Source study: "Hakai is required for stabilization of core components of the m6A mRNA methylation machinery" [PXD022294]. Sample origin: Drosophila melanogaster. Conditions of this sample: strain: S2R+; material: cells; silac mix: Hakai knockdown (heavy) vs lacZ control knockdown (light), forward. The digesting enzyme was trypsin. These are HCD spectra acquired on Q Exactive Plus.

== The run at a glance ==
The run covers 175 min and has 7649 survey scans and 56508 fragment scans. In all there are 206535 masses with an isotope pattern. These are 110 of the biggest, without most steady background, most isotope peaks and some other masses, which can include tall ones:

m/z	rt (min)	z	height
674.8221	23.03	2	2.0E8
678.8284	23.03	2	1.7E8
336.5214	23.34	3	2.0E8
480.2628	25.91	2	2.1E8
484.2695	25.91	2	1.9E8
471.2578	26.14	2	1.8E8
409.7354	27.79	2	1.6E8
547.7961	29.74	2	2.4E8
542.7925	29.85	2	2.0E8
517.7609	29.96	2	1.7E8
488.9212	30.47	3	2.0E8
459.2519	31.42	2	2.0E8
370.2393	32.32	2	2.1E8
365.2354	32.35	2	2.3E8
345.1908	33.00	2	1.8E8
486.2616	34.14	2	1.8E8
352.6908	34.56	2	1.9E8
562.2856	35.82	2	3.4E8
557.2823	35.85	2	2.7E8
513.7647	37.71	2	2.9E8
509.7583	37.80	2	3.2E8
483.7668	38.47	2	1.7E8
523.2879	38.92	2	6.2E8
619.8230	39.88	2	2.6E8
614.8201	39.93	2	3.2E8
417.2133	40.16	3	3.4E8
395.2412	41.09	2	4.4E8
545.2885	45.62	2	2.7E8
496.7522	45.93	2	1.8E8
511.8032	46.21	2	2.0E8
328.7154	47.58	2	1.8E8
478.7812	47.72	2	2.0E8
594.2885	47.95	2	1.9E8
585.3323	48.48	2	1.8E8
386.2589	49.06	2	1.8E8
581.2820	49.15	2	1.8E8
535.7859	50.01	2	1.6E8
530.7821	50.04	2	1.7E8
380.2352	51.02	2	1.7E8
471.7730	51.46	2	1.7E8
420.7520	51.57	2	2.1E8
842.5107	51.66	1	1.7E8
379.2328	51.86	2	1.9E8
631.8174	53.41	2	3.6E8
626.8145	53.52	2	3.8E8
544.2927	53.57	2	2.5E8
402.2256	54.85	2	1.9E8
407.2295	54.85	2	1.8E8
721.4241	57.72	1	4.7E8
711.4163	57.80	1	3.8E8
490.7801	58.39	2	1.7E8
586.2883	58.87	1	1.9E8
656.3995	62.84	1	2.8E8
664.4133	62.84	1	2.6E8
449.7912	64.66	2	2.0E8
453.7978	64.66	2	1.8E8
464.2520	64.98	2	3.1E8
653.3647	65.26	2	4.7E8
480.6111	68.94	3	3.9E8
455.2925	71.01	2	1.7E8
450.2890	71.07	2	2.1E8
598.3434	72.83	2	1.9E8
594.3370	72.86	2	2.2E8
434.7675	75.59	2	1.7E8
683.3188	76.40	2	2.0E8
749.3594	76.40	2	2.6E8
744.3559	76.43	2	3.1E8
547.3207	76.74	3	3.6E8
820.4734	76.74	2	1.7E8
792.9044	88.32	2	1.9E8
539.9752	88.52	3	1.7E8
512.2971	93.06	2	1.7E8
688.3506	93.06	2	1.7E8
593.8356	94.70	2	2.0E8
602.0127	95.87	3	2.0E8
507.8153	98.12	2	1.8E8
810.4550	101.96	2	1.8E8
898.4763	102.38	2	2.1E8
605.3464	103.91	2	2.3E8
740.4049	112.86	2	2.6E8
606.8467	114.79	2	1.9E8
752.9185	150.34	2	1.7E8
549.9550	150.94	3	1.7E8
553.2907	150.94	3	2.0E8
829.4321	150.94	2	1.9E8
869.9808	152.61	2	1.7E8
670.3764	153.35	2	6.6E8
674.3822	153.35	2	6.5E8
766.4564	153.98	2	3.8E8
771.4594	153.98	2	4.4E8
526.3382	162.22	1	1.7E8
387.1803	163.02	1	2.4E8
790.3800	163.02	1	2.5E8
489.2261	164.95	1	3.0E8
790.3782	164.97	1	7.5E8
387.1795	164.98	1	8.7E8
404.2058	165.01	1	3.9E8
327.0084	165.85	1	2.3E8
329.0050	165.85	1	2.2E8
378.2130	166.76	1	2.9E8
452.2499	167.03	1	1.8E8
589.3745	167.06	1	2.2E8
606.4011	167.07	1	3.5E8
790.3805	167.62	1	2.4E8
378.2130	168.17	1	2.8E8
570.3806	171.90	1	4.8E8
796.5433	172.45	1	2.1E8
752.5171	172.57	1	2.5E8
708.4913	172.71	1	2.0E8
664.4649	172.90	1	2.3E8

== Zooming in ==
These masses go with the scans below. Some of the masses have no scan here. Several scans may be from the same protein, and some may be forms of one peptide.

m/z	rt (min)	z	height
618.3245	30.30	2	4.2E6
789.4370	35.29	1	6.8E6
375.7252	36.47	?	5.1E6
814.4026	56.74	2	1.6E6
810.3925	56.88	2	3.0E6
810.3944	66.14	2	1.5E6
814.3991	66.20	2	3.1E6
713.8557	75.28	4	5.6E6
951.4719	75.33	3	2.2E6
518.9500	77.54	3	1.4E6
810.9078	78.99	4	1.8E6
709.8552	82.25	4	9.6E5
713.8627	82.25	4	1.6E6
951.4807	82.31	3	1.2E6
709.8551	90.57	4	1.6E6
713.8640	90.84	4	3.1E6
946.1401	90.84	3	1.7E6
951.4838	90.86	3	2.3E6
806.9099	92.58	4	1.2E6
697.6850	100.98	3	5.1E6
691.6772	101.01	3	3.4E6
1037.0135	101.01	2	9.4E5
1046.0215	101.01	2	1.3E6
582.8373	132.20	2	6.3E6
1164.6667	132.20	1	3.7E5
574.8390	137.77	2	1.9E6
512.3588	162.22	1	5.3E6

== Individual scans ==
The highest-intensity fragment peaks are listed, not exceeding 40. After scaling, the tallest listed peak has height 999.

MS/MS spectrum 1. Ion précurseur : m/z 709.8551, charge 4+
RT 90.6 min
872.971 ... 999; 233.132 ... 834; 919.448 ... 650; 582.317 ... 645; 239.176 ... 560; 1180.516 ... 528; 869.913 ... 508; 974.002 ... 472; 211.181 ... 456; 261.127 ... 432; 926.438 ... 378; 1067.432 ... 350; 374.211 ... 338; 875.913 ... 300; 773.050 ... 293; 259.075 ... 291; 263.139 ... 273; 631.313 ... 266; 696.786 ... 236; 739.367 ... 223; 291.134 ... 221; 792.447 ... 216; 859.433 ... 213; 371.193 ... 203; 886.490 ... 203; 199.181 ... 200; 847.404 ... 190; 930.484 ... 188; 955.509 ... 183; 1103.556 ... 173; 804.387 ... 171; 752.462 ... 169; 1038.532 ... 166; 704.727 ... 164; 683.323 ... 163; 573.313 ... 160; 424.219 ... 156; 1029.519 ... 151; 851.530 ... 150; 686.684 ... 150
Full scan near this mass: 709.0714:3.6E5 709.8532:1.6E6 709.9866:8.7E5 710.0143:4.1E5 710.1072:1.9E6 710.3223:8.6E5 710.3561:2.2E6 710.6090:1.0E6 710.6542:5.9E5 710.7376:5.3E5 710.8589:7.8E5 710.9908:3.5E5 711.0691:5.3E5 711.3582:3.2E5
Fragment ions:
872.97,y16^2
582.32,y16^3
930.48,y17^2 +D
974.00,y18^2 +S
1103.56,y20^2 +MQ
859.43,y23^3 +LEQ
261.13,b2 +M(ox)I
374.21,b3 +L
631.31,b5 +EQ
1029.52,y19-NH3^2
233.13,a2
371.19,internal LEQ
Best hit: M(ox)ILEQMQSDPNAVKEHLQNPAIADK (very likely, 90%)
From: Stress-induced-phosphoprotein 1 (Stip1, Q9VPN5)

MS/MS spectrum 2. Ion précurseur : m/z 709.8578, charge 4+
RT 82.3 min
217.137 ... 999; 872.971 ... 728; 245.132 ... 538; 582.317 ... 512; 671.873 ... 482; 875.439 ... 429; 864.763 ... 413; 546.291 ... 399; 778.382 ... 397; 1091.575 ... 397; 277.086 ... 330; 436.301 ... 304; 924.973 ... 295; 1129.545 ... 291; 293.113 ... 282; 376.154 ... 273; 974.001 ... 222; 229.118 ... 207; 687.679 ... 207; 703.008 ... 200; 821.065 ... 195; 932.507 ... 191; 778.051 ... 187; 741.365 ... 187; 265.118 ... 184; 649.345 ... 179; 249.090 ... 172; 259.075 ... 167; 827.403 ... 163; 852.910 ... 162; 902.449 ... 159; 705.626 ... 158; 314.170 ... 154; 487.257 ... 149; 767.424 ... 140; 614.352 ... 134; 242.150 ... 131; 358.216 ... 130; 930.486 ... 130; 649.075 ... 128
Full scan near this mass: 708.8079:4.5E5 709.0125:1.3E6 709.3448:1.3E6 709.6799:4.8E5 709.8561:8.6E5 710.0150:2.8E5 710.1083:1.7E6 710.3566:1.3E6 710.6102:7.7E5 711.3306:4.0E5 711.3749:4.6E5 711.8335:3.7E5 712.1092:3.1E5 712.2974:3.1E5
Same precursor as scan 1, but 8 min earlier. A modification may sit on another residue here, which would move the fragments between the two sites. Recurring here: that scan's y16^2, y16^3, y17^2 and y18^2.
Fragment ions:
614.35,y6
767.42,y14^2
872.97,y16^2 +PN
582.32,y16^3
930.49,y17^2 +D
974.00,y18^2 +S
741.37,y20^3 +M(ox)Q
864.76,y23^3 +LEQ
245.13,b2 +MI
358.22,b3 +L
487.26,b4 +E
217.14,a2
Best hit: MILEQM(ox)QSDPNAVKEHLQNPAIADK (very likely, 90%)
From: Stress-induced-phosphoprotein 1 (Stip1, Q9VPN5)

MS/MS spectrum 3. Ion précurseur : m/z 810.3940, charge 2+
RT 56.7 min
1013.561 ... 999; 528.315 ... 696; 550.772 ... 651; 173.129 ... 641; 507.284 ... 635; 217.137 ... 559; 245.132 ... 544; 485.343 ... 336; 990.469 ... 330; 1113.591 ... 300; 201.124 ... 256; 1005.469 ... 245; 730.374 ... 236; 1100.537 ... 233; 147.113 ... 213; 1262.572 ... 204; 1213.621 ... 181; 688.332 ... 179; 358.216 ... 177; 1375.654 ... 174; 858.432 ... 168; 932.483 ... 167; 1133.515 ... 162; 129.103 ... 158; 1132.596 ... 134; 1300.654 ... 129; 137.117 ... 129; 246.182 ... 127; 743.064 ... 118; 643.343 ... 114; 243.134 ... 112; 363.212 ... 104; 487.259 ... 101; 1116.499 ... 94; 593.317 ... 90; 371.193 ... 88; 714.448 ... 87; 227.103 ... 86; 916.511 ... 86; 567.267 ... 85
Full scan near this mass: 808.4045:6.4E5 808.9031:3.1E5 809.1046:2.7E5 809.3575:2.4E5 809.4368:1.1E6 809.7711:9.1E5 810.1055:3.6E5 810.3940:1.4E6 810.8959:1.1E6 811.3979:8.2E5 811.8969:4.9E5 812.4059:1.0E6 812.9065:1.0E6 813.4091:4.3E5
Against scan 2, this peptide measures about 1216.63 Da lighter. The peaks in common include scan 2's b2, b3 and b4.
Fragment ions:
147.11,y1 +K
246.18,y2 +V
528.32,y5 +PNA
643.34,y6 +D
730.37,y7 +S
858.43,y8 +Q
1005.47,y9 +M(ox)
567.27,y10^2 +Q
1262.57,y11 +E
1375.65,y12 +L
688.33,y12^2
245.13,b2 +MI
358.22,b3 +L
487.26,b4 +E
129.10,y1-H2O
1116.50,y10-NH3
217.14,a2
243.13,internal LE
371.19,internal LEQ
Best hit: MILEQM(ox)QSDPNAVK (near certain, 99%)
From: Stress-induced-phosphoprotein 1 (Stip1, Q9VPN5)

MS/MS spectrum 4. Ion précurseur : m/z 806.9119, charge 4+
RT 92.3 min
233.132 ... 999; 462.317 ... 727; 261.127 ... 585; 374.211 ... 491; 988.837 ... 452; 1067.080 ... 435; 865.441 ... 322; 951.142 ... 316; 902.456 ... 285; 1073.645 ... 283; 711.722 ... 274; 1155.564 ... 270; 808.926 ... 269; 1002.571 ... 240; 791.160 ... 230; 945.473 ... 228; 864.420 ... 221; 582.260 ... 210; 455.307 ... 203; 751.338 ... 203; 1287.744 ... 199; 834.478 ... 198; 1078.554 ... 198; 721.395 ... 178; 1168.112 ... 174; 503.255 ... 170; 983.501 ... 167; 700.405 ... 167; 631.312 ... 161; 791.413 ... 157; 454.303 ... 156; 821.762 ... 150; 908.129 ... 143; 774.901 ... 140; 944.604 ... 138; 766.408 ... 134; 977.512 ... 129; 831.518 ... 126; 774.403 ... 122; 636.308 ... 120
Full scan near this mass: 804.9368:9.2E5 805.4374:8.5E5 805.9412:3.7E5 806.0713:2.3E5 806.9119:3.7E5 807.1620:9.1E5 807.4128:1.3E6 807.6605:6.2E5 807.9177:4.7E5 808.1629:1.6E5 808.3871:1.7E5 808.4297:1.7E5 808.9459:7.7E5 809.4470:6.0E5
Relative to scan 2, the neutral mass is about 388.22 Da heavier. Shifted by that mass, divided by the ion's charge: that scan's y6 to 1002.57 (y9 here), y16^2 to 1067.08 (y19^2 here), y16^3 to 711.72 (y19^3 here), y18^2 to 1168.11 (y21^2 here).
Fragment ions:
721.40,y6
834.48,y7 +I
1002.57,y9 +PA
1067.08,y19^2
711.72,y19^3
1168.11,y21^2 +SD
821.76,y22^3 +Q
865.44,y23^3 +M
908.13,y24^3 +Q
951.14,y25^3 +E
988.84,y26^3 +L
261.13,b2 +M(ox)I
374.21,b3 +L
503.26,b4 +E
631.31,b5 +Q
233.13,a2
Best hit: M(ox)ILEQMQSDPNAVKEHLQNPAIADKIM(ox)K (very likely, 90%)
From: Stress-induced-phosphoprotein 1 (Stip1, Q9VPN5)

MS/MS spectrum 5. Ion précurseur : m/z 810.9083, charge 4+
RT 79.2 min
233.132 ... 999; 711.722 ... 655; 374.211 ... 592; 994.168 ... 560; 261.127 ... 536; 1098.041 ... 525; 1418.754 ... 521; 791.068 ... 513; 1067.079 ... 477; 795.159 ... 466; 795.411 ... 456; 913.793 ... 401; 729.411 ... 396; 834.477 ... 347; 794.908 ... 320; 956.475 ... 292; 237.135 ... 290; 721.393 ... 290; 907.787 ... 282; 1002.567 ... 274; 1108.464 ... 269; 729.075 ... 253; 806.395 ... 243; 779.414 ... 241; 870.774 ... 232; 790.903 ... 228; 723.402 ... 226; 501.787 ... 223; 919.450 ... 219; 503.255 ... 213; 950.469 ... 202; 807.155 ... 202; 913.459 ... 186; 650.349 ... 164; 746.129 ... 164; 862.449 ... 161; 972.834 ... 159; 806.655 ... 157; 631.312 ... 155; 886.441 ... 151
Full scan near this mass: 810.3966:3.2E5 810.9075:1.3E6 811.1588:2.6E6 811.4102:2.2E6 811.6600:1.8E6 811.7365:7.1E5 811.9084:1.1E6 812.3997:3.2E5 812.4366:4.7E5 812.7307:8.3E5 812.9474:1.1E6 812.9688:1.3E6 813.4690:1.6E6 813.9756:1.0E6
Fragment ions:
650.35,y5
721.39,y6 +A
834.48,y7 +I
1002.57,y9 +PA
501.79,y9^2
1067.08,y19^2
711.72,y19^3
1108.46,b9
794.91,precursor-CH4SO^4
806.66,precursor-NH3^4
795.16,precursor-CH4SO^4 isotope
795.41,precursor-CH4SO^4 2nd isotope
Best hit: MILEQM(diox)QSDPNAVKEHLQNPAIADKIM(ox)K (long shot, 30%) or M(diox)ILEQMQSDPNAVKEHLQNPAIADKIM(ox)K (long shot, 5%)
The fragments leave the site open.
From: Stress-induced-phosphoprotein 1 (Stip1, Q9VPN5), if the peptide is right

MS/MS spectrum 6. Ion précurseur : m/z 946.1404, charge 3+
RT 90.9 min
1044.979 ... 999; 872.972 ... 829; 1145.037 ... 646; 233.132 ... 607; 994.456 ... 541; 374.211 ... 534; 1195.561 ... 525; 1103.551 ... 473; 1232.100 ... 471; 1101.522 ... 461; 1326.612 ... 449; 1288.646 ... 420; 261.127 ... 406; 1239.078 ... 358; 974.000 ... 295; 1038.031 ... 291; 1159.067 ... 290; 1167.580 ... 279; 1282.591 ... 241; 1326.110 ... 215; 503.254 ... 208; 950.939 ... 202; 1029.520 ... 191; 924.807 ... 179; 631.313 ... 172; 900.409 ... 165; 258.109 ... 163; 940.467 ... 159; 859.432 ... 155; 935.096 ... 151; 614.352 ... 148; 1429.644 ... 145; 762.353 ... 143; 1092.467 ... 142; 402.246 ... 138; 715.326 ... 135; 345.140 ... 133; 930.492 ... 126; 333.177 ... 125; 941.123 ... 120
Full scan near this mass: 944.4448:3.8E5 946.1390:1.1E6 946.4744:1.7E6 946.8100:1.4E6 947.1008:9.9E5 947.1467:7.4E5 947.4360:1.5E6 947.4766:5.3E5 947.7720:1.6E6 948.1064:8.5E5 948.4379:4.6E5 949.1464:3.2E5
The same neutral mass as scan 2, at another charge, but 9 min later. A modification may sit on another residue here, which would move the fragments between the two sites. The peaks in common include that scan's y6, y16^2, y17^2 and y18^2.
Fragment ions:
333.18,y3 +ADK
614.35,y6 +PAI
872.97,y16^2
930.49,y17^2 +D
974.00,y18^2 +S
1038.03,y19^2 +Q
1103.55,y20^2 +M
1167.58,y21^2 +Q
1232.10,y22^2 +E
1288.65,y23^2 +L
859.43,y23^3
261.13,b2 +M(ox)I
374.21,b3 +L
503.25,b4 +E
631.31,b5 +Q
762.35,b6 +M
1092.47,b9 +QSD
1029.52,y19-NH3^2
1159.07,y21-NH3^2
233.13,a2
924.81,precursor-CH4SO^3
940.47,precursor-NH3^3
258.11,internal EQ
Best hit: M(ox)ILEQMQSDPNAVKEHLQNPAIADK (very likely, 90%)
From: Stress-induced-phosphoprotein 1 (Stip1, Q9VPN5)

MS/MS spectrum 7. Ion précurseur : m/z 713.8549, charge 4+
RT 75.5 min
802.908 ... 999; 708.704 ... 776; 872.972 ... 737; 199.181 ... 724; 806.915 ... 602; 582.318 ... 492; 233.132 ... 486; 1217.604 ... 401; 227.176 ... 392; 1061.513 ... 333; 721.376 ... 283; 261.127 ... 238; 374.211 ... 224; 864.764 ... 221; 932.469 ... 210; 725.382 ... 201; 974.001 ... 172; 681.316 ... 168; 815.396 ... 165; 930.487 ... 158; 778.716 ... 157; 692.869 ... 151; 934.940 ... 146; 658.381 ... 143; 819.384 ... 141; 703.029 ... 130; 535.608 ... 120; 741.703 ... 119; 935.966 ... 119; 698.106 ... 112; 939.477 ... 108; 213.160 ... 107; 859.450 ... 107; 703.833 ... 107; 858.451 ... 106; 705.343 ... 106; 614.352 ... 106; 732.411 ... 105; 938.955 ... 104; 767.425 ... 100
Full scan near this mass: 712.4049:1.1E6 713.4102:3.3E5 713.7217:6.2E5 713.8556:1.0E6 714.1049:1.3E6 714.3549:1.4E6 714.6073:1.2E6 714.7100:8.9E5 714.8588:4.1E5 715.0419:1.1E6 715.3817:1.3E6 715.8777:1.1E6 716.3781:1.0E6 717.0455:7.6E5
Relative to scan 2, the neutral mass is about 15.99 Da heavier. Shared peaks include that scan's y6, y14^2, y16^2, y16^3, y17^2, y18^2 and y23^3. Moved by the same mass: that scan's b2 to 261.13, b3 to 374.21.
Fragment ions:
614.35,y6
767.43,y14^2
872.97,y16^2 +PN
582.32,y16^3
930.49,y17^2 +D
974.00,y18^2 +S
864.76,y23^3
261.13,b2 +M(ox)I
374.21,b3 +L
233.13,a2
Best hit: M(ox)ILEQM(ox)QSDPNAVKEHLQNPAIADK (very likely, 90%)
From: Stress-induced-phosphoprotein 1 (Stip1, Q9VPN5)

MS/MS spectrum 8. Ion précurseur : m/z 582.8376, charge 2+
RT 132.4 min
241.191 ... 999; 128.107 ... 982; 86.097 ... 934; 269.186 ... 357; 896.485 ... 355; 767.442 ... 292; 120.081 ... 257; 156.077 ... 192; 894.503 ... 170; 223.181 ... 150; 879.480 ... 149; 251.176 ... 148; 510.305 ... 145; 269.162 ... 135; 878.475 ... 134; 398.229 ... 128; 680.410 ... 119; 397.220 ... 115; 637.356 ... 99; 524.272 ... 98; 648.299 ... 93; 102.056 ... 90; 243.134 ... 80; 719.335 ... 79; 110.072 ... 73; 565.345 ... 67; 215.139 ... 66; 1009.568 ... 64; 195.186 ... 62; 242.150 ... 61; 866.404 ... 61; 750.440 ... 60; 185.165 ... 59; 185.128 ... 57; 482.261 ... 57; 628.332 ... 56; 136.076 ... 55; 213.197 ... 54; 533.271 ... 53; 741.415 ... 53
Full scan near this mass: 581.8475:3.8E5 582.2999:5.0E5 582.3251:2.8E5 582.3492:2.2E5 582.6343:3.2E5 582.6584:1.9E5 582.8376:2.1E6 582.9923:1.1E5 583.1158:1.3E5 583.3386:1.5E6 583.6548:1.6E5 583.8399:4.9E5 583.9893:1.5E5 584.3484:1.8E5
Fragment ions:
156.08,y1 +H
269.16,y2 +I
397.22,y3 +Q
510.31,y4 +I
680.41,y6 +GI
767.44,y7 +S
896.49,y8 +E
1009.57,y9 +L
269.19,b2 +(ac)-LL
398.23,b3 +E
878.48,y8-H2O
251.18,b2-H2O
524.27,b5-H2O
637.36,b6-H2O
750.44,b7-H2O
879.48,b8-NH3
128.11,a1
241.19,a2
215.14,internal LE-CO
242.15,internal IQ
243.13,internal LE
86.10,imm L/I
102.06,imm E
110.07,imm H
Best hit: (ac)-LLESGIIQIH (likely, 75%)
From: Stress-induced-phosphoprotein 1 (Stip1, Q9VPN5), if the peptide is right

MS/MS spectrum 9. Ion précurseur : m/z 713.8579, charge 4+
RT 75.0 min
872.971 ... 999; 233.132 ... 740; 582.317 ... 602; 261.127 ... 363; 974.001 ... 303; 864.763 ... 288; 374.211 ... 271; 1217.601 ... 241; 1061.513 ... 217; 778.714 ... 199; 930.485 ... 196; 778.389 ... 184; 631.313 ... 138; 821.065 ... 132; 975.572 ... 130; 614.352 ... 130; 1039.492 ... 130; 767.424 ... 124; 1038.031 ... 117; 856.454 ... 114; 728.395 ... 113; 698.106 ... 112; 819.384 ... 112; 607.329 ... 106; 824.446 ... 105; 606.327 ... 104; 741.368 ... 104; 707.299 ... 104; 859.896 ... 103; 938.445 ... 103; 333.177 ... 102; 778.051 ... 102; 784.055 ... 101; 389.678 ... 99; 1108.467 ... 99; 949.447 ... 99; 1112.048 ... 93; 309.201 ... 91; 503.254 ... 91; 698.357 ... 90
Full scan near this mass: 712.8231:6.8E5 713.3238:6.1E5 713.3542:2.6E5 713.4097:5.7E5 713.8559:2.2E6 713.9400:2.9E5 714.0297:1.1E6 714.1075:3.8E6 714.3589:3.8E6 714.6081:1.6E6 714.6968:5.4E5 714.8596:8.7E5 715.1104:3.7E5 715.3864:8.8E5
The same precursor as scan 7 and at about the same time. Shared peaks include scan 7's b3, y6, y14^2, y16^2, y16^3, y17^2, y18^2 and y23^3.
Fragment ions:
333.18,y3 +ADK
614.35,y6 +PAI
728.40,y7 +N
856.45,y8 +Q
767.42,y14^2
824.45,y15^2 +N
872.97,y16^2 +P
582.32,y16^3
930.49,y17^2 +D
974.00,y18^2 +S
1038.03,y19^2 +Q
741.37,y20^3 +M(ox)
784.06,y21^3 +Q
864.76,y23^3 +LE
261.13,b2 +M(ox)I
374.21,b3 +L
503.25,b4 +E
631.31,b5 +Q
1108.47,b9
233.13,a2
Best hit: M(ox)ILEQM(ox)QSDPNAVKEHLQNPAIADK (near certain, 99%)
From: Stress-induced-phosphoprotein 1 (Stip1, Q9VPN5)

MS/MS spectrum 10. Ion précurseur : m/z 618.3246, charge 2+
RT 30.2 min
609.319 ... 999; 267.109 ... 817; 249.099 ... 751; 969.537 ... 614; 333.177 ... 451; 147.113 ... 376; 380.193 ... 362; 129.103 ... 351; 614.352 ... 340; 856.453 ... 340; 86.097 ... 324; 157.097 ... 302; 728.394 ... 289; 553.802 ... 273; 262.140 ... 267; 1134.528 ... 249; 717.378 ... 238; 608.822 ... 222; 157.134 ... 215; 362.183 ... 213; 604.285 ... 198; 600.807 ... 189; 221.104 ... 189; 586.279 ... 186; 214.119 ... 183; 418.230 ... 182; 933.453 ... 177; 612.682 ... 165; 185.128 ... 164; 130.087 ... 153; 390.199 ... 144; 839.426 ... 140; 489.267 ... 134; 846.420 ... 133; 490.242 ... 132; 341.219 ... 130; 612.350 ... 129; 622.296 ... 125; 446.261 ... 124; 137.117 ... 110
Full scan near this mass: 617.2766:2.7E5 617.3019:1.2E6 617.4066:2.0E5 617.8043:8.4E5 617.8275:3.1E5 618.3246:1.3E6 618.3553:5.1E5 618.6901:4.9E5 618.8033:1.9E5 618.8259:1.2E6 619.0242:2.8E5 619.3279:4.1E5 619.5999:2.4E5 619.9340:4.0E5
Against scan 9, this peptide measures about 1616.77 Da lighter. The peaks in common include scan 9's y3, y6, y7 and y8.
Fragment ions:
147.11,y1 +K
262.14,y2 +D
333.18,y3 +A
446.26,y4 +I
614.35,y6 +PA
728.39,y7 +N
856.45,y8 +Q
969.54,y9 +L
553.80,y10^2 +H
267.11,b2 +EH
380.19,b3 +L
622.30,b5 +QN
129.10,y1-H2O
130.09,y1-NH3
839.43,y8-NH3
249.10,b2-H2O
362.18,b3-H2O
490.24,b4-H2O
604.29,b5-H2O
609.32,precursor-H2O^2
157.13,internal AI-CO
185.13,internal AI
86.10,imm L/I
Best hit: EHLQNPAIADK (near certain, 99%)
From: Stress-induced-phosphoprotein 1 (Stip1, Q9VPN5)
Probable co-eluting peptide: VGGSSEVEVNEK/2 at m/z 617.30, with b2 157.10, b3 214.12, y3 390.20, y4 489.27, y6 717.38, y7 846.42, y8 933.45, y11 1134.53

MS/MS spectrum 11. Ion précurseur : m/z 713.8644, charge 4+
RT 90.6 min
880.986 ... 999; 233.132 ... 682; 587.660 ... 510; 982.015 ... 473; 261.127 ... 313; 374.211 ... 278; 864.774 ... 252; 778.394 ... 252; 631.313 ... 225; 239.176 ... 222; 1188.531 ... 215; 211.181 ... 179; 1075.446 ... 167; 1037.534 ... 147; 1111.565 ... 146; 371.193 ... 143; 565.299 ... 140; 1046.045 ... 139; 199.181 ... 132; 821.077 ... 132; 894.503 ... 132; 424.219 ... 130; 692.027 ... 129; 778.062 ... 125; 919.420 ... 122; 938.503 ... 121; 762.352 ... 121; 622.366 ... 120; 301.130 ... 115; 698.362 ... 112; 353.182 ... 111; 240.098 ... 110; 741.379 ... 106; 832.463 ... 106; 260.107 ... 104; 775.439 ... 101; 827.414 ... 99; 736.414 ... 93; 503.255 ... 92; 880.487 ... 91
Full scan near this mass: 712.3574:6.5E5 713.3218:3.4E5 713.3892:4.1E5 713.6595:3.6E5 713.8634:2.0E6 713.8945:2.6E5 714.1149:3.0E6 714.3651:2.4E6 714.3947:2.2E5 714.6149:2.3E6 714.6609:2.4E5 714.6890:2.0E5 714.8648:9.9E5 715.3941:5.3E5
Same precursor as scan 9, but 16 min later. A modification may sit on another residue here, which would move the fragments between the two sites. The peaks in common include that scan's b2, b3, b4, b5, y20^3 and y23^3.
Fragment ions:
622.37,y6
736.41,y7 +N
775.44,y14^2
832.46,y15^2 +N
880.99,y16^2 +P
587.66,y16^3
938.50,y17^2 +D
982.02,y18^2 +S
1046.05,y19^2 +Q
1111.57,y20^2 +M
741.38,y20^3
864.77,y23^3 +LEQ
261.13,b2 +M(ox)I
374.21,b3 +L
503.26,b4 +E
631.31,b5 +Q
762.35,b6 +M
1037.53,y19-NH3^2
1075.45,b9-NH3
233.13,a2
260.11,internal QM
353.18,internal LEQ-H2O
371.19,internal LEQ
Best hit: M(ox)ILEQMQSDPNAVK(+8)EHLQNPAIADK(+8) (near certain, 99%)
From: Stress-induced-phosphoprotein 1 (Stip1, Q9VPN5)

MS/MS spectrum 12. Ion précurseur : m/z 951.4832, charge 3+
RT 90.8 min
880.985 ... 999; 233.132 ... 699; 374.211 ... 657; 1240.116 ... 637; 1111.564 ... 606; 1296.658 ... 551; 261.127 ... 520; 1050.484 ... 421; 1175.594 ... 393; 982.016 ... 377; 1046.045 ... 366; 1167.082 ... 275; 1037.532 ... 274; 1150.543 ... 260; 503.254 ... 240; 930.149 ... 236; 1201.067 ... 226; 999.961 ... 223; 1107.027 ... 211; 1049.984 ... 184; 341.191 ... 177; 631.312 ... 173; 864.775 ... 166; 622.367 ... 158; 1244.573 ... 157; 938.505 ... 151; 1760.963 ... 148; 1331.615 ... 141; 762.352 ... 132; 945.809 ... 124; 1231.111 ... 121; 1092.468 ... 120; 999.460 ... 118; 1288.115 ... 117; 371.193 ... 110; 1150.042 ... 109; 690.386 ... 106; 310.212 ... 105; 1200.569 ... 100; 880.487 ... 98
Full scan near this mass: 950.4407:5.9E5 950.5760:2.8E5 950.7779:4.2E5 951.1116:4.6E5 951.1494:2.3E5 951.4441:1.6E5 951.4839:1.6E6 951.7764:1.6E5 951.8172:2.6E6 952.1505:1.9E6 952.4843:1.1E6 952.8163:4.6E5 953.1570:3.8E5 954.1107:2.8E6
The same neutral mass as scan 11, in a different charge state and at about the same time. Recurring here: scan 11's b6, y6, y16^2, y17^2, y18^2, y19^2, y20^2 and y23^3.
Fragment ions:
341.19,y3 +ADK(+8)
622.37,y6 +PAI
690.39,y12^2
1760.96,y16
880.99,y16^2
938.51,y17^2 +D
982.02,y18^2 +S
1046.05,y19^2 +Q
1111.56,y20^2 +M
1175.59,y21^2 +Q
1240.12,y22^2 +E
1296.66,y23^2 +L
864.78,y23^3
261.13,b2 +M(ox)I
374.21,b3 +L
503.25,b4 +E
631.31,b5 +Q
762.35,b6 +M
1092.47,b9 +QSD
1037.53,y19-NH3^2
1167.08,y21-NH3^2
1231.11,y22-H2O^2
310.21,b3-CH4SO
1107.03,b19-H2O^2
233.13,a2
930.15,precursor-CH4SO^3
945.81,precursor-NH3^3
371.19,internal LEQ
Best hit: M(ox)ILEQMQSDPNAVK(+8)EHLQNPAIADK(+8) (very likely, 90%)
From: Stress-induced-phosphoprotein 1 (Stip1, Q9VPN5)

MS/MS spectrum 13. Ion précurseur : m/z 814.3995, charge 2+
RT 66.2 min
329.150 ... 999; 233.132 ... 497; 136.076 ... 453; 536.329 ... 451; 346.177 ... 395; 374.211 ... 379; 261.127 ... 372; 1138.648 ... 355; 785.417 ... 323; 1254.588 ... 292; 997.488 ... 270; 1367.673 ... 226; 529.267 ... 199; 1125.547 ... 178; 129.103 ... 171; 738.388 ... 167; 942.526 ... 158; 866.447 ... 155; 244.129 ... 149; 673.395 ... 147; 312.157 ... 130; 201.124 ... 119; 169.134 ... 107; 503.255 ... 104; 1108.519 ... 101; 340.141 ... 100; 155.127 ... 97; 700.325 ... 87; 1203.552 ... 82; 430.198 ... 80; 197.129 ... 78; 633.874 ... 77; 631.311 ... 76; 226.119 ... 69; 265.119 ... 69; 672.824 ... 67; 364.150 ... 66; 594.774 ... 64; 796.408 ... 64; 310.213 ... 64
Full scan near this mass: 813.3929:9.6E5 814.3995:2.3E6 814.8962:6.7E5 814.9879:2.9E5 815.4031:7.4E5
Relative to scan 3, this peptide measures about 8.01 Da heavier. Moved by the same mass: that scan's y1 to 155.13, y5 to 536.33, y7 to 738.39, y8 to 866.45.
Fragment ions:
155.13,y1 +K(+8)
536.33,y5
738.39,y7 +SD
866.45,y8 +Q
997.49,y9 +M
1125.55,y10 +Q
1254.59,y11 +E
1367.67,y12 +L
261.13,b2 +M(ox)I
374.21,b3 +L
503.26,b4 +E
631.31,b5 +Q
1108.52,y10-NH3
197.13,b2-CH4SO
310.21,b3-CH4SO
233.13,a2
Best hit: M(ox)ILEQMQSDPNAVK(+8) (near certain, 99%)
From: Stress-induced-phosphoprotein 1 (Stip1, Q9VPN5)

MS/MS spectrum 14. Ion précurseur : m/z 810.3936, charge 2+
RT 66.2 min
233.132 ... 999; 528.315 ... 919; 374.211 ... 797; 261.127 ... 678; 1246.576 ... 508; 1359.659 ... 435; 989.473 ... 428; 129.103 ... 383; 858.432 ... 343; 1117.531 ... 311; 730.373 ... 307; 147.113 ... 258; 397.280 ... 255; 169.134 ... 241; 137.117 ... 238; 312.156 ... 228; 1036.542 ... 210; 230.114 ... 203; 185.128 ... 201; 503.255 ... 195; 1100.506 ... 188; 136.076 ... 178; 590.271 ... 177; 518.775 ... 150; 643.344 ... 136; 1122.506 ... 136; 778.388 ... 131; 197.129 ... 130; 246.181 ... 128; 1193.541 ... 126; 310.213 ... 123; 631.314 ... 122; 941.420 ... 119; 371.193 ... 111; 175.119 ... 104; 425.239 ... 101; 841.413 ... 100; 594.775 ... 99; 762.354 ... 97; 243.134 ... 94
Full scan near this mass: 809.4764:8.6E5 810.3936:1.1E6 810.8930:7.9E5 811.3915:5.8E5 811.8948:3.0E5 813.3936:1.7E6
The same precursor as scan 3, but 10 min later. A modification may sit on another residue here, which would move the fragments between the two sites. The peaks in common include scan 3's y1, y2, y5, y6, y7 and y8.
Fragment ions:
147.11,y1 +K
246.18,y2 +V
528.32,y5 +PNA
643.34,y6 +D
730.37,y7 +S
858.43,y8 +Q
989.47,y9 +M
1117.53,y10 +Q
1246.58,y11 +E
1359.66,y12 +L
261.13,b2 +M(ox)I
374.21,b3 +L
503.26,b4 +E
631.31,b5 +Q
762.35,b6 +M
129.10,y1-H2O
841.41,y8-NH3
1100.51,y10-NH3
197.13,b2-CH4SO
310.21,b3-CH4SO
233.13,a2
778.39,precursor-CH4SO^2
243.13,internal LE
371.19,internal LEQ
Best hit: M(ox)ILEQMQSDPNAVK (near certain, 99%)
From: Stress-induced-phosphoprotein 1 (Stip1, Q9VPN5)

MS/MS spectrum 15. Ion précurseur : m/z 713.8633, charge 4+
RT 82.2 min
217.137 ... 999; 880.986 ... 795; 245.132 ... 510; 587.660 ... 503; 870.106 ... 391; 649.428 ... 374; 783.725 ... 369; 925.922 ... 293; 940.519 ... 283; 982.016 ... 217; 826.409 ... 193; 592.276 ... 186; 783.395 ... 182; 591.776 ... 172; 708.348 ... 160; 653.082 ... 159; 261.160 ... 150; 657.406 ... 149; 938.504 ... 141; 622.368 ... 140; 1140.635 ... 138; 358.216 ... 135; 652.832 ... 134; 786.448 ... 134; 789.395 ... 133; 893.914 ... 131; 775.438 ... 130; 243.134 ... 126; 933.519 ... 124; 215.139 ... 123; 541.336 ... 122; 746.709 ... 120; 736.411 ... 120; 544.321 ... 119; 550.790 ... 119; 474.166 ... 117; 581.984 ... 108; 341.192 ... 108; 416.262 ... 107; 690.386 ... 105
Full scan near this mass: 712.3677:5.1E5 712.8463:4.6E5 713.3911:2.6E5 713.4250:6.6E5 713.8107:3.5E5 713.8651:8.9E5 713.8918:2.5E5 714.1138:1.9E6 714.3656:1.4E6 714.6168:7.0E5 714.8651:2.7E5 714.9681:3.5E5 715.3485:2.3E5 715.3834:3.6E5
The same neutral mass as scan 12, at another charge, but 9 min earlier. A modification may sit on another residue here, which would move the fragments between the two sites. Shared peaks include scan 12's y3, y6, y12^2, y16^2, y17^2 and y18^2.
Fragment ions:
341.19,y3 +ADK(+8)
622.37,y6 +PAI
736.41,y7 +N
690.39,y12^2
775.44,y14^2 +AV
880.99,y16^2 +PN
587.66,y16^3
938.50,y17^2 +D
982.02,y18^2 +S
746.71,y20^3 +M(ox)Q
789.40,y21^3 +Q
870.11,y23^3 +LE
652.83,y23^4
245.13,b2 +MI
358.22,b3 +L
826.41,b7-CH4SO
217.14,a2
215.14,internal LE-CO
243.13,internal LE
653.08,y23^4 isotope
Best hit: MILEQM(ox)QSDPNAVK(+8)EHLQNPAIADK(+8) (near certain, 99%)
From: Stress-induced-phosphoprotein 1 (Stip1, Q9VPN5)

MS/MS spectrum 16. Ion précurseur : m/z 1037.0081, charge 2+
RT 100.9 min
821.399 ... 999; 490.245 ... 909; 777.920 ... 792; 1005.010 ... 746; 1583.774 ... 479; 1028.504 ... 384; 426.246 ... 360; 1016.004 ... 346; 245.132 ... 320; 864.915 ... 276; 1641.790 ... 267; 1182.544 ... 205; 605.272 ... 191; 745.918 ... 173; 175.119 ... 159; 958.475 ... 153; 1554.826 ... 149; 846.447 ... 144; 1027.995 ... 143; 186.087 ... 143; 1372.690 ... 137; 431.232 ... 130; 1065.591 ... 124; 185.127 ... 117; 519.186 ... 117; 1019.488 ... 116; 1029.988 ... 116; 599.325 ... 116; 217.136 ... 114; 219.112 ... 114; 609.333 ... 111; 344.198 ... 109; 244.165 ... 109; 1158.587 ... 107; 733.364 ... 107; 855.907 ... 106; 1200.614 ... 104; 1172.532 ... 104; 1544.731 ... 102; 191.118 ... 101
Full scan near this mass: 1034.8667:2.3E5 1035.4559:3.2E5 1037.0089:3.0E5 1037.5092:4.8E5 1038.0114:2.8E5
Fragment ions:
175.12,y1 +R
490.25,y4 +PAM(ox)
605.27,y5 +D
733.36,y6 +K
846.45,y7 +L
1554.83,y13
777.92,y13^2
186.09,b2 +NA
519.19,b5 +MSD
1583.77,b14
426.25,y4-CH4SO
599.33,y10-H2O^2
745.92,y13-CH4SO^2
1005.01,precursor-CH4SO^2
1028.00,precursor-H2O^2
1028.50,precursor-NH3^2
Best hit: NAMSDPEIQQILKDPAM(ox)R (very likely, 90%)
From: Stress-induced-phosphoprotein 1 (Stip1, Q9VPN5)

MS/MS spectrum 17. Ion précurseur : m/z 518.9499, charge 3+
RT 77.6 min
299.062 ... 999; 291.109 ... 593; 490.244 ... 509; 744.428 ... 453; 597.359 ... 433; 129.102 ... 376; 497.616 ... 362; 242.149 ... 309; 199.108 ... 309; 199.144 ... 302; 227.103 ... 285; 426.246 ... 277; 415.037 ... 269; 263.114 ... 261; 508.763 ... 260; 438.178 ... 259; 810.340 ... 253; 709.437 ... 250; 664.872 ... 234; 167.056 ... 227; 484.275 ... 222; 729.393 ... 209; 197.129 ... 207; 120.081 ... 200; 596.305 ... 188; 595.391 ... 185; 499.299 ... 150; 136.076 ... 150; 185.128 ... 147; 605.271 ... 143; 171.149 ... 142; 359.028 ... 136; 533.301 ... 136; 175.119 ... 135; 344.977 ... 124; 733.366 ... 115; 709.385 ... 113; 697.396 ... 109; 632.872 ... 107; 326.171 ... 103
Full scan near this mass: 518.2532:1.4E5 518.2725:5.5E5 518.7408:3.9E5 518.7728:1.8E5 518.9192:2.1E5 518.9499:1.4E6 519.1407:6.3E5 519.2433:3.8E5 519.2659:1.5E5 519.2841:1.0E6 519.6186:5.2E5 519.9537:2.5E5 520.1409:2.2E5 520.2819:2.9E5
Relative to scan 16, this peptide measures about 518.17 Da lighter. Shared peaks include scan 16's y1, y4, y5 and y6.
Fragment ions:
175.12,y1 +R
490.24,y4 +PAM(ox)
605.27,y5 +D
733.37,y6 +K
664.87,y11^2
729.39,y12^2 +E
227.10,b2 +PE
596.31,b5 +IQQ
709.39,b6 +I
533.30,b9^2 +LKD
426.25,y4-CH4SO
632.87,y11-CH4SO^2
697.40,y12-CH4SO^2
199.11,a2
497.62,precursor-CH4SO^3
Best hit: PEIQQILKDPAM(ox)R (near certain, 99%)
From: Stress-induced-phosphoprotein 1 (Stip1, Q9VPN5)

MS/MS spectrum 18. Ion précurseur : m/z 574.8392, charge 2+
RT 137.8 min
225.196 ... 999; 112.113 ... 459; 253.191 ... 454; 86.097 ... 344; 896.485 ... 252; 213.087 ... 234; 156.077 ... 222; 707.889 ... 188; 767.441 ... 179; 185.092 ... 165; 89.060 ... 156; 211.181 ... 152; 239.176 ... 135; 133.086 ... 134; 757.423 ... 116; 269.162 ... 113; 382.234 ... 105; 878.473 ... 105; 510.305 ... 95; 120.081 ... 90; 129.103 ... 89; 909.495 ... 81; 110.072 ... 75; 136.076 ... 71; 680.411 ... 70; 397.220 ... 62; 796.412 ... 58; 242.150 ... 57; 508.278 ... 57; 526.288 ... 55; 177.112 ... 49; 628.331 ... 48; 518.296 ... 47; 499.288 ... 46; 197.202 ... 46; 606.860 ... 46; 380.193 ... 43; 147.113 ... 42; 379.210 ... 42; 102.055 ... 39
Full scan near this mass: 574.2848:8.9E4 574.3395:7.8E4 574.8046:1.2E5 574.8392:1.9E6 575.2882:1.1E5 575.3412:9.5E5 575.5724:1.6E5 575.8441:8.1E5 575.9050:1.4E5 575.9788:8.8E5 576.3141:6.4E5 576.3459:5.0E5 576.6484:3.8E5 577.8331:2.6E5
Fragment ions:
156.08,y1 +H
269.16,y2 +I
397.22,y3 +Q
510.31,y4 +I
680.41,y6 +GI
767.44,y7 +S
896.49,y8 +E
253.19,b2 +(+26)-LL
382.23,b3 +E
526.29,b5 +SG
379.21,y3-H2O
380.19,y3-NH3
878.47,y8-H2O
508.28,b5-H2O
112.11,a1
225.20,a2
242.15,internal IQ
86.10,imm L/I
102.06,imm E
110.07,imm H
Best hit: (+26)-LLESGIIQIH (likely, 80%)
From: Stress-induced-phosphoprotein 1 (Stip1, Q9VPN5), if the peptide is right

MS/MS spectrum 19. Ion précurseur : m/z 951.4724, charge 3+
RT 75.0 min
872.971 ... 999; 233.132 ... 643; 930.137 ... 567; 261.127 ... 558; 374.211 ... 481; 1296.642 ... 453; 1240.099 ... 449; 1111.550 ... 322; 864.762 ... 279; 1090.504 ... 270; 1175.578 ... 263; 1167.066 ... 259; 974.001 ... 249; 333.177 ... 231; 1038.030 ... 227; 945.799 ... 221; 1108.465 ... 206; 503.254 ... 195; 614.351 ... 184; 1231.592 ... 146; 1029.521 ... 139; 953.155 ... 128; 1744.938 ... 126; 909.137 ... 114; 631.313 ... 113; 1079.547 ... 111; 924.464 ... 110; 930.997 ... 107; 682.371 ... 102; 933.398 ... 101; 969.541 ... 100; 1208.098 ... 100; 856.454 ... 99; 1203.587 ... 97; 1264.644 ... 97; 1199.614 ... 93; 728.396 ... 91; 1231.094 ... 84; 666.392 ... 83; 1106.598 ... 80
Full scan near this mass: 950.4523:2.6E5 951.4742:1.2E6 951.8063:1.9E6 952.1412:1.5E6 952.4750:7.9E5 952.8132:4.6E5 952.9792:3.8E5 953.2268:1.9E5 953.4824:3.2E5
Same neutral mass as scan 7, at another charge and at about the same time. The peaks in common include that scan's b2, b3, y6, y16^2, y18^2 and y23^3.
Fragment ions:
333.18,y3 +ADK
614.35,y6 +PAI
728.40,y7 +N
856.45,y8 +Q
969.54,y9 +L
1106.60,y10 +H
682.37,y12^2 +KE
1744.94,y16
872.97,y16^2
974.00,y18^2 +SD
1038.03,y19^2 +Q
1111.55,y20^2 +M(ox)
1175.58,y21^2 +Q
1240.10,y22^2 +E
1296.64,y23^2 +L
864.76,y23^3
261.13,b2 +M(ox)I
374.21,b3 +L
503.25,b4 +E
631.31,b5 +Q
1108.47,b9
1029.52,y19-NH3^2
1079.55,y20-CH4SO^2
1167.07,y21-NH3^2
1208.10,y22-CH4SO^2
1231.09,y22-H2O^2
1231.59,y22-NH3^2
1264.64,y23-CH4SO^2
233.13,a2
930.14,precursor-CH4SO^3
945.80,precursor-NH3^3
Best hit: M(ox)ILEQM(ox)QSDPNAVKEHLQNPAIADK (near certain, 99%)
From: Stress-induced-phosphoprotein 1 (Stip1, Q9VPN5)

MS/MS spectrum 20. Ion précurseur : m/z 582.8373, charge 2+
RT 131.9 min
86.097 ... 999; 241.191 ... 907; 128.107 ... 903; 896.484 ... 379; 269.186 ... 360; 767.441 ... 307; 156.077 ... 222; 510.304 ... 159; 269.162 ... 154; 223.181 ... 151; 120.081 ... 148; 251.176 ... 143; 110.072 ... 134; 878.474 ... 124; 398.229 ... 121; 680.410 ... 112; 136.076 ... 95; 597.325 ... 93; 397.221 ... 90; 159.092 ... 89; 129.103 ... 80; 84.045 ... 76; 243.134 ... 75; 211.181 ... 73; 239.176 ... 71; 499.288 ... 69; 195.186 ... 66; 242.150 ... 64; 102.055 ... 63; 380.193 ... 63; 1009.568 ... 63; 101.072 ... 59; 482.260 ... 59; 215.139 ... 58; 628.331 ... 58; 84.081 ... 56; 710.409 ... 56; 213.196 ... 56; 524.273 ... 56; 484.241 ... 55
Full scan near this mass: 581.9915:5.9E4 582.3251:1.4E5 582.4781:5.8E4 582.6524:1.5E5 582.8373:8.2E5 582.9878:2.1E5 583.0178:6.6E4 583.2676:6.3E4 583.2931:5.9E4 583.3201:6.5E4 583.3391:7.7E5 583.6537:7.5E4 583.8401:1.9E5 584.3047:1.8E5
Fragment ions:
156.08,y1 +H
269.16,y2 +I
397.22,y3 +Q
510.30,y4 +I
680.41,y6 +GI
767.44,y7 +S
896.48,y8 +E
1009.57,y9 +L
269.19,b2 +(ac)-LL
398.23,b3 +E
380.19,y3-NH3
878.47,y8-H2O
251.18,b2-H2O
524.27,b5-H2O
128.11,a1
241.19,a2
215.14,internal LE-CO
242.15,internal IQ
243.13,internal LE
84.05,imm E-H2O
86.10,imm L/I
101.07,imm Q
102.06,imm E
110.07,imm H
Best hit: (ac)-LLESGIIQIH (very likely, 85%)
From: Stress-induced-phosphoprotein 1 (Stip1, Q9VPN5)

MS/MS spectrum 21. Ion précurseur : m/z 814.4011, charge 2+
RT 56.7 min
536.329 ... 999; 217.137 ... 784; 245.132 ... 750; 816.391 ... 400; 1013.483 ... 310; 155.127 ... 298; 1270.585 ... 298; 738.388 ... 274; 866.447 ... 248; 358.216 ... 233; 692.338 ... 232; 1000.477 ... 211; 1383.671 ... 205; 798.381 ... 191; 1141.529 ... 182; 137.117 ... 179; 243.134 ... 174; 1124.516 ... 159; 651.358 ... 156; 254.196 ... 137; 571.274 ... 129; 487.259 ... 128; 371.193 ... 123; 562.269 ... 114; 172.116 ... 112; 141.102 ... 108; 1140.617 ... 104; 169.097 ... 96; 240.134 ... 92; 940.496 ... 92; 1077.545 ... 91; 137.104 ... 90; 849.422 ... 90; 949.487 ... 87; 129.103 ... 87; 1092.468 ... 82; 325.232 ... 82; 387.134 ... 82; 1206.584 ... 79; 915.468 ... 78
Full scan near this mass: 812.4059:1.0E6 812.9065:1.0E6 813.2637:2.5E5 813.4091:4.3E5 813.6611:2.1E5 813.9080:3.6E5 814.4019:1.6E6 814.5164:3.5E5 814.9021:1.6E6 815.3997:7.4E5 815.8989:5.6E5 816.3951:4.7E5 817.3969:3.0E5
The same precursor as scan 13, but 9 min earlier. A modification may sit on another residue here, which would move the fragments between the two sites. Shared peaks include that scan's y1, y5, y7 and y8.
Fragment ions:
155.13,y1 +K(+8)
254.20,y2 +V
325.23,y3 +A
536.33,y5 +PN
651.36,y6 +D
738.39,y7 +S
866.45,y8 +Q
1013.48,y9 +M(ox)
571.27,y10^2 +Q
1270.59,y11 +E
1383.67,y12 +L
692.34,y12^2
245.13,b2 +MI
358.22,b3 +L
487.26,b4 +E
1092.47,b9
137.12,y1-H2O
849.42,y8-NH3
949.49,y9-CH4SO
1077.55,y10-CH4SO
1124.52,y10-NH3
562.27,y10-H2O^2
1206.58,y11-CH4SO
217.14,a2
243.13,internal LE
371.19,internal LEQ
Best hit: MILEQM(ox)QSDPNAVK(+8) (near certain, 99%)
From: Stress-induced-phosphoprotein 1 (Stip1, Q9VPN5)

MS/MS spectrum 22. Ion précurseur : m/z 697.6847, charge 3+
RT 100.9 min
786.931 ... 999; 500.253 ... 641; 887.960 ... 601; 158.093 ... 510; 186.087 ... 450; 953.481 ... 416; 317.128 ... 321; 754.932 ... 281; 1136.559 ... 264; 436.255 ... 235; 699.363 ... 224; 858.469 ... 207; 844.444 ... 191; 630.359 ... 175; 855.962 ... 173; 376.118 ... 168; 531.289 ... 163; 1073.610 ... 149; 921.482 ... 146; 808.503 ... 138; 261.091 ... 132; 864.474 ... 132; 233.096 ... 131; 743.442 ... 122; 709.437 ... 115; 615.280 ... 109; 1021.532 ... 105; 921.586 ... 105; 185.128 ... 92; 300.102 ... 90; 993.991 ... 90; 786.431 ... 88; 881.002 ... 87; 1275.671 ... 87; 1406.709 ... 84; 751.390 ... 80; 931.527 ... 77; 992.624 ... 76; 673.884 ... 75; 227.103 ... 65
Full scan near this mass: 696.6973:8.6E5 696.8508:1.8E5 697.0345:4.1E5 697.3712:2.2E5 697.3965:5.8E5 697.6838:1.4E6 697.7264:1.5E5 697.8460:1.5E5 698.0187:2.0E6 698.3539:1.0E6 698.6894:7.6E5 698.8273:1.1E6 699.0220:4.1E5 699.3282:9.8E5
Relative to scan 16, this peptide measures about 18.03 Da heavier. Shared peaks include scan 16's b2. Shifted by that mass, divided by the ion's charge: that scan's y6 to 751.39, y7 to 864.47, y13^2 to 786.93.
Fragment ions:
185.13,y1 +R(+10)
500.25,y4 +PAM(ox)
615.28,y5 +D
751.39,y6 +K(+8)
864.47,y7 +L
673.88,y11^2
786.93,y13^2 +PE
844.44,y14^2 +D
887.96,y15^2 +S
953.48,y16^2 +M
186.09,b2 +NA
317.13,b3 +M
436.26,y4-CH4SO
754.93,y13-CH4SO^2
855.96,y15-CH4SO^2
921.48,y16-CH4SO^2
300.10,b3-NH3
158.09,a2
227.10,internal PE
Best hit: NAMSDPEIQQILK(+8)DPAM(ox)R(+10) (near certain, 99%)
From: Stress-induced-phosphoprotein 1 (Stip1, Q9VPN5)

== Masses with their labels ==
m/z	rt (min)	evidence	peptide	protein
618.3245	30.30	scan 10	EHLQNPAIADK	Stip1
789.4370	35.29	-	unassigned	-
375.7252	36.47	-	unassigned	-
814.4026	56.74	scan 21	MILEQM(ox)QSDPNAVK(+8)	Stip1
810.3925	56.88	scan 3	MILEQM(ox)QSDPNAVK	Stip1
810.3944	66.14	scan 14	M(ox)ILEQMQSDPNAVK	Stip1
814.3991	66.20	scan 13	M(ox)ILEQMQSDPNAVK(+8)	Stip1
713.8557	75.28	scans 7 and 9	M(ox)ILEQM(ox)QSDPNAVKEHLQNPAIADK	Stip1
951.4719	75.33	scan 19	M(ox)ILEQM(ox)QSDPNAVKEHLQNPAIADK	Stip1
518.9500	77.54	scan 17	PEIQQILKDPAM(ox)R	Stip1
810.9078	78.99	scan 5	MILEQM(diox)QSDPNAVKEHLQNPAIADKIM(ox)K (only a guess)	Stip1, if the peptide is right
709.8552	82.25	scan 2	MILEQM(ox)QSDPNAVKEHLQNPAIADK	Stip1
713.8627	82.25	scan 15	MILEQM(ox)QSDPNAVK(+8)EHLQNPAIADK(+8)	Stip1
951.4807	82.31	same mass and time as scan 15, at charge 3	MILEQM(ox)QSDPNAVK(+8)EHLQNPAIADK(+8)	Stip1
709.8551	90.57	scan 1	M(ox)ILEQMQSDPNAVKEHLQNPAIADK	Stip1
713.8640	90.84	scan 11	M(ox)ILEQMQSDPNAVK(+8)EHLQNPAIADK(+8)	Stip1
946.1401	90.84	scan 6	M(ox)ILEQMQSDPNAVKEHLQNPAIADK	Stip1
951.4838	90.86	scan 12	M(ox)ILEQMQSDPNAVK(+8)EHLQNPAIADK(+8)	Stip1
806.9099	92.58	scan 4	M(ox)ILEQMQSDPNAVKEHLQNPAIADKIM(ox)K	Stip1
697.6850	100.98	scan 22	NAMSDPEIQQILK(+8)DPAM(ox)R(+10)	Stip1
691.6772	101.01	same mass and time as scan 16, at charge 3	NAMSDPEIQQILKDPAM(ox)R	Stip1
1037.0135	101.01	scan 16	NAMSDPEIQQILKDPAM(ox)R	Stip1
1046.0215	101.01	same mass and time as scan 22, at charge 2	NAMSDPEIQQILK(+8)DPAM(ox)R(+10)	Stip1
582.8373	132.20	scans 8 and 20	(ac)-LLESGIIQIH	Stip1
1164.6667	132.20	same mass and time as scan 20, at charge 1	(ac)-LLESGIIQIH	Stip1
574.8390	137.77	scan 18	(+26)-LLESGIIQIH (uncertain)	Stip1, if the peptide is right
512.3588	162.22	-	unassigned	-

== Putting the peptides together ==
- Scans 1, 2, 3, 4, 6, 7, 9, 10, 11, 12, 13, 14, 15, 16, 17, 19, 20, 21 and 22: 7 peptides of Stress-induced-phosphoprotein 1 (Stip1, Q9VPN5). These scans cover residues 435-490 of its 490 residues. Scans 5, 8 and 18 may belong here too.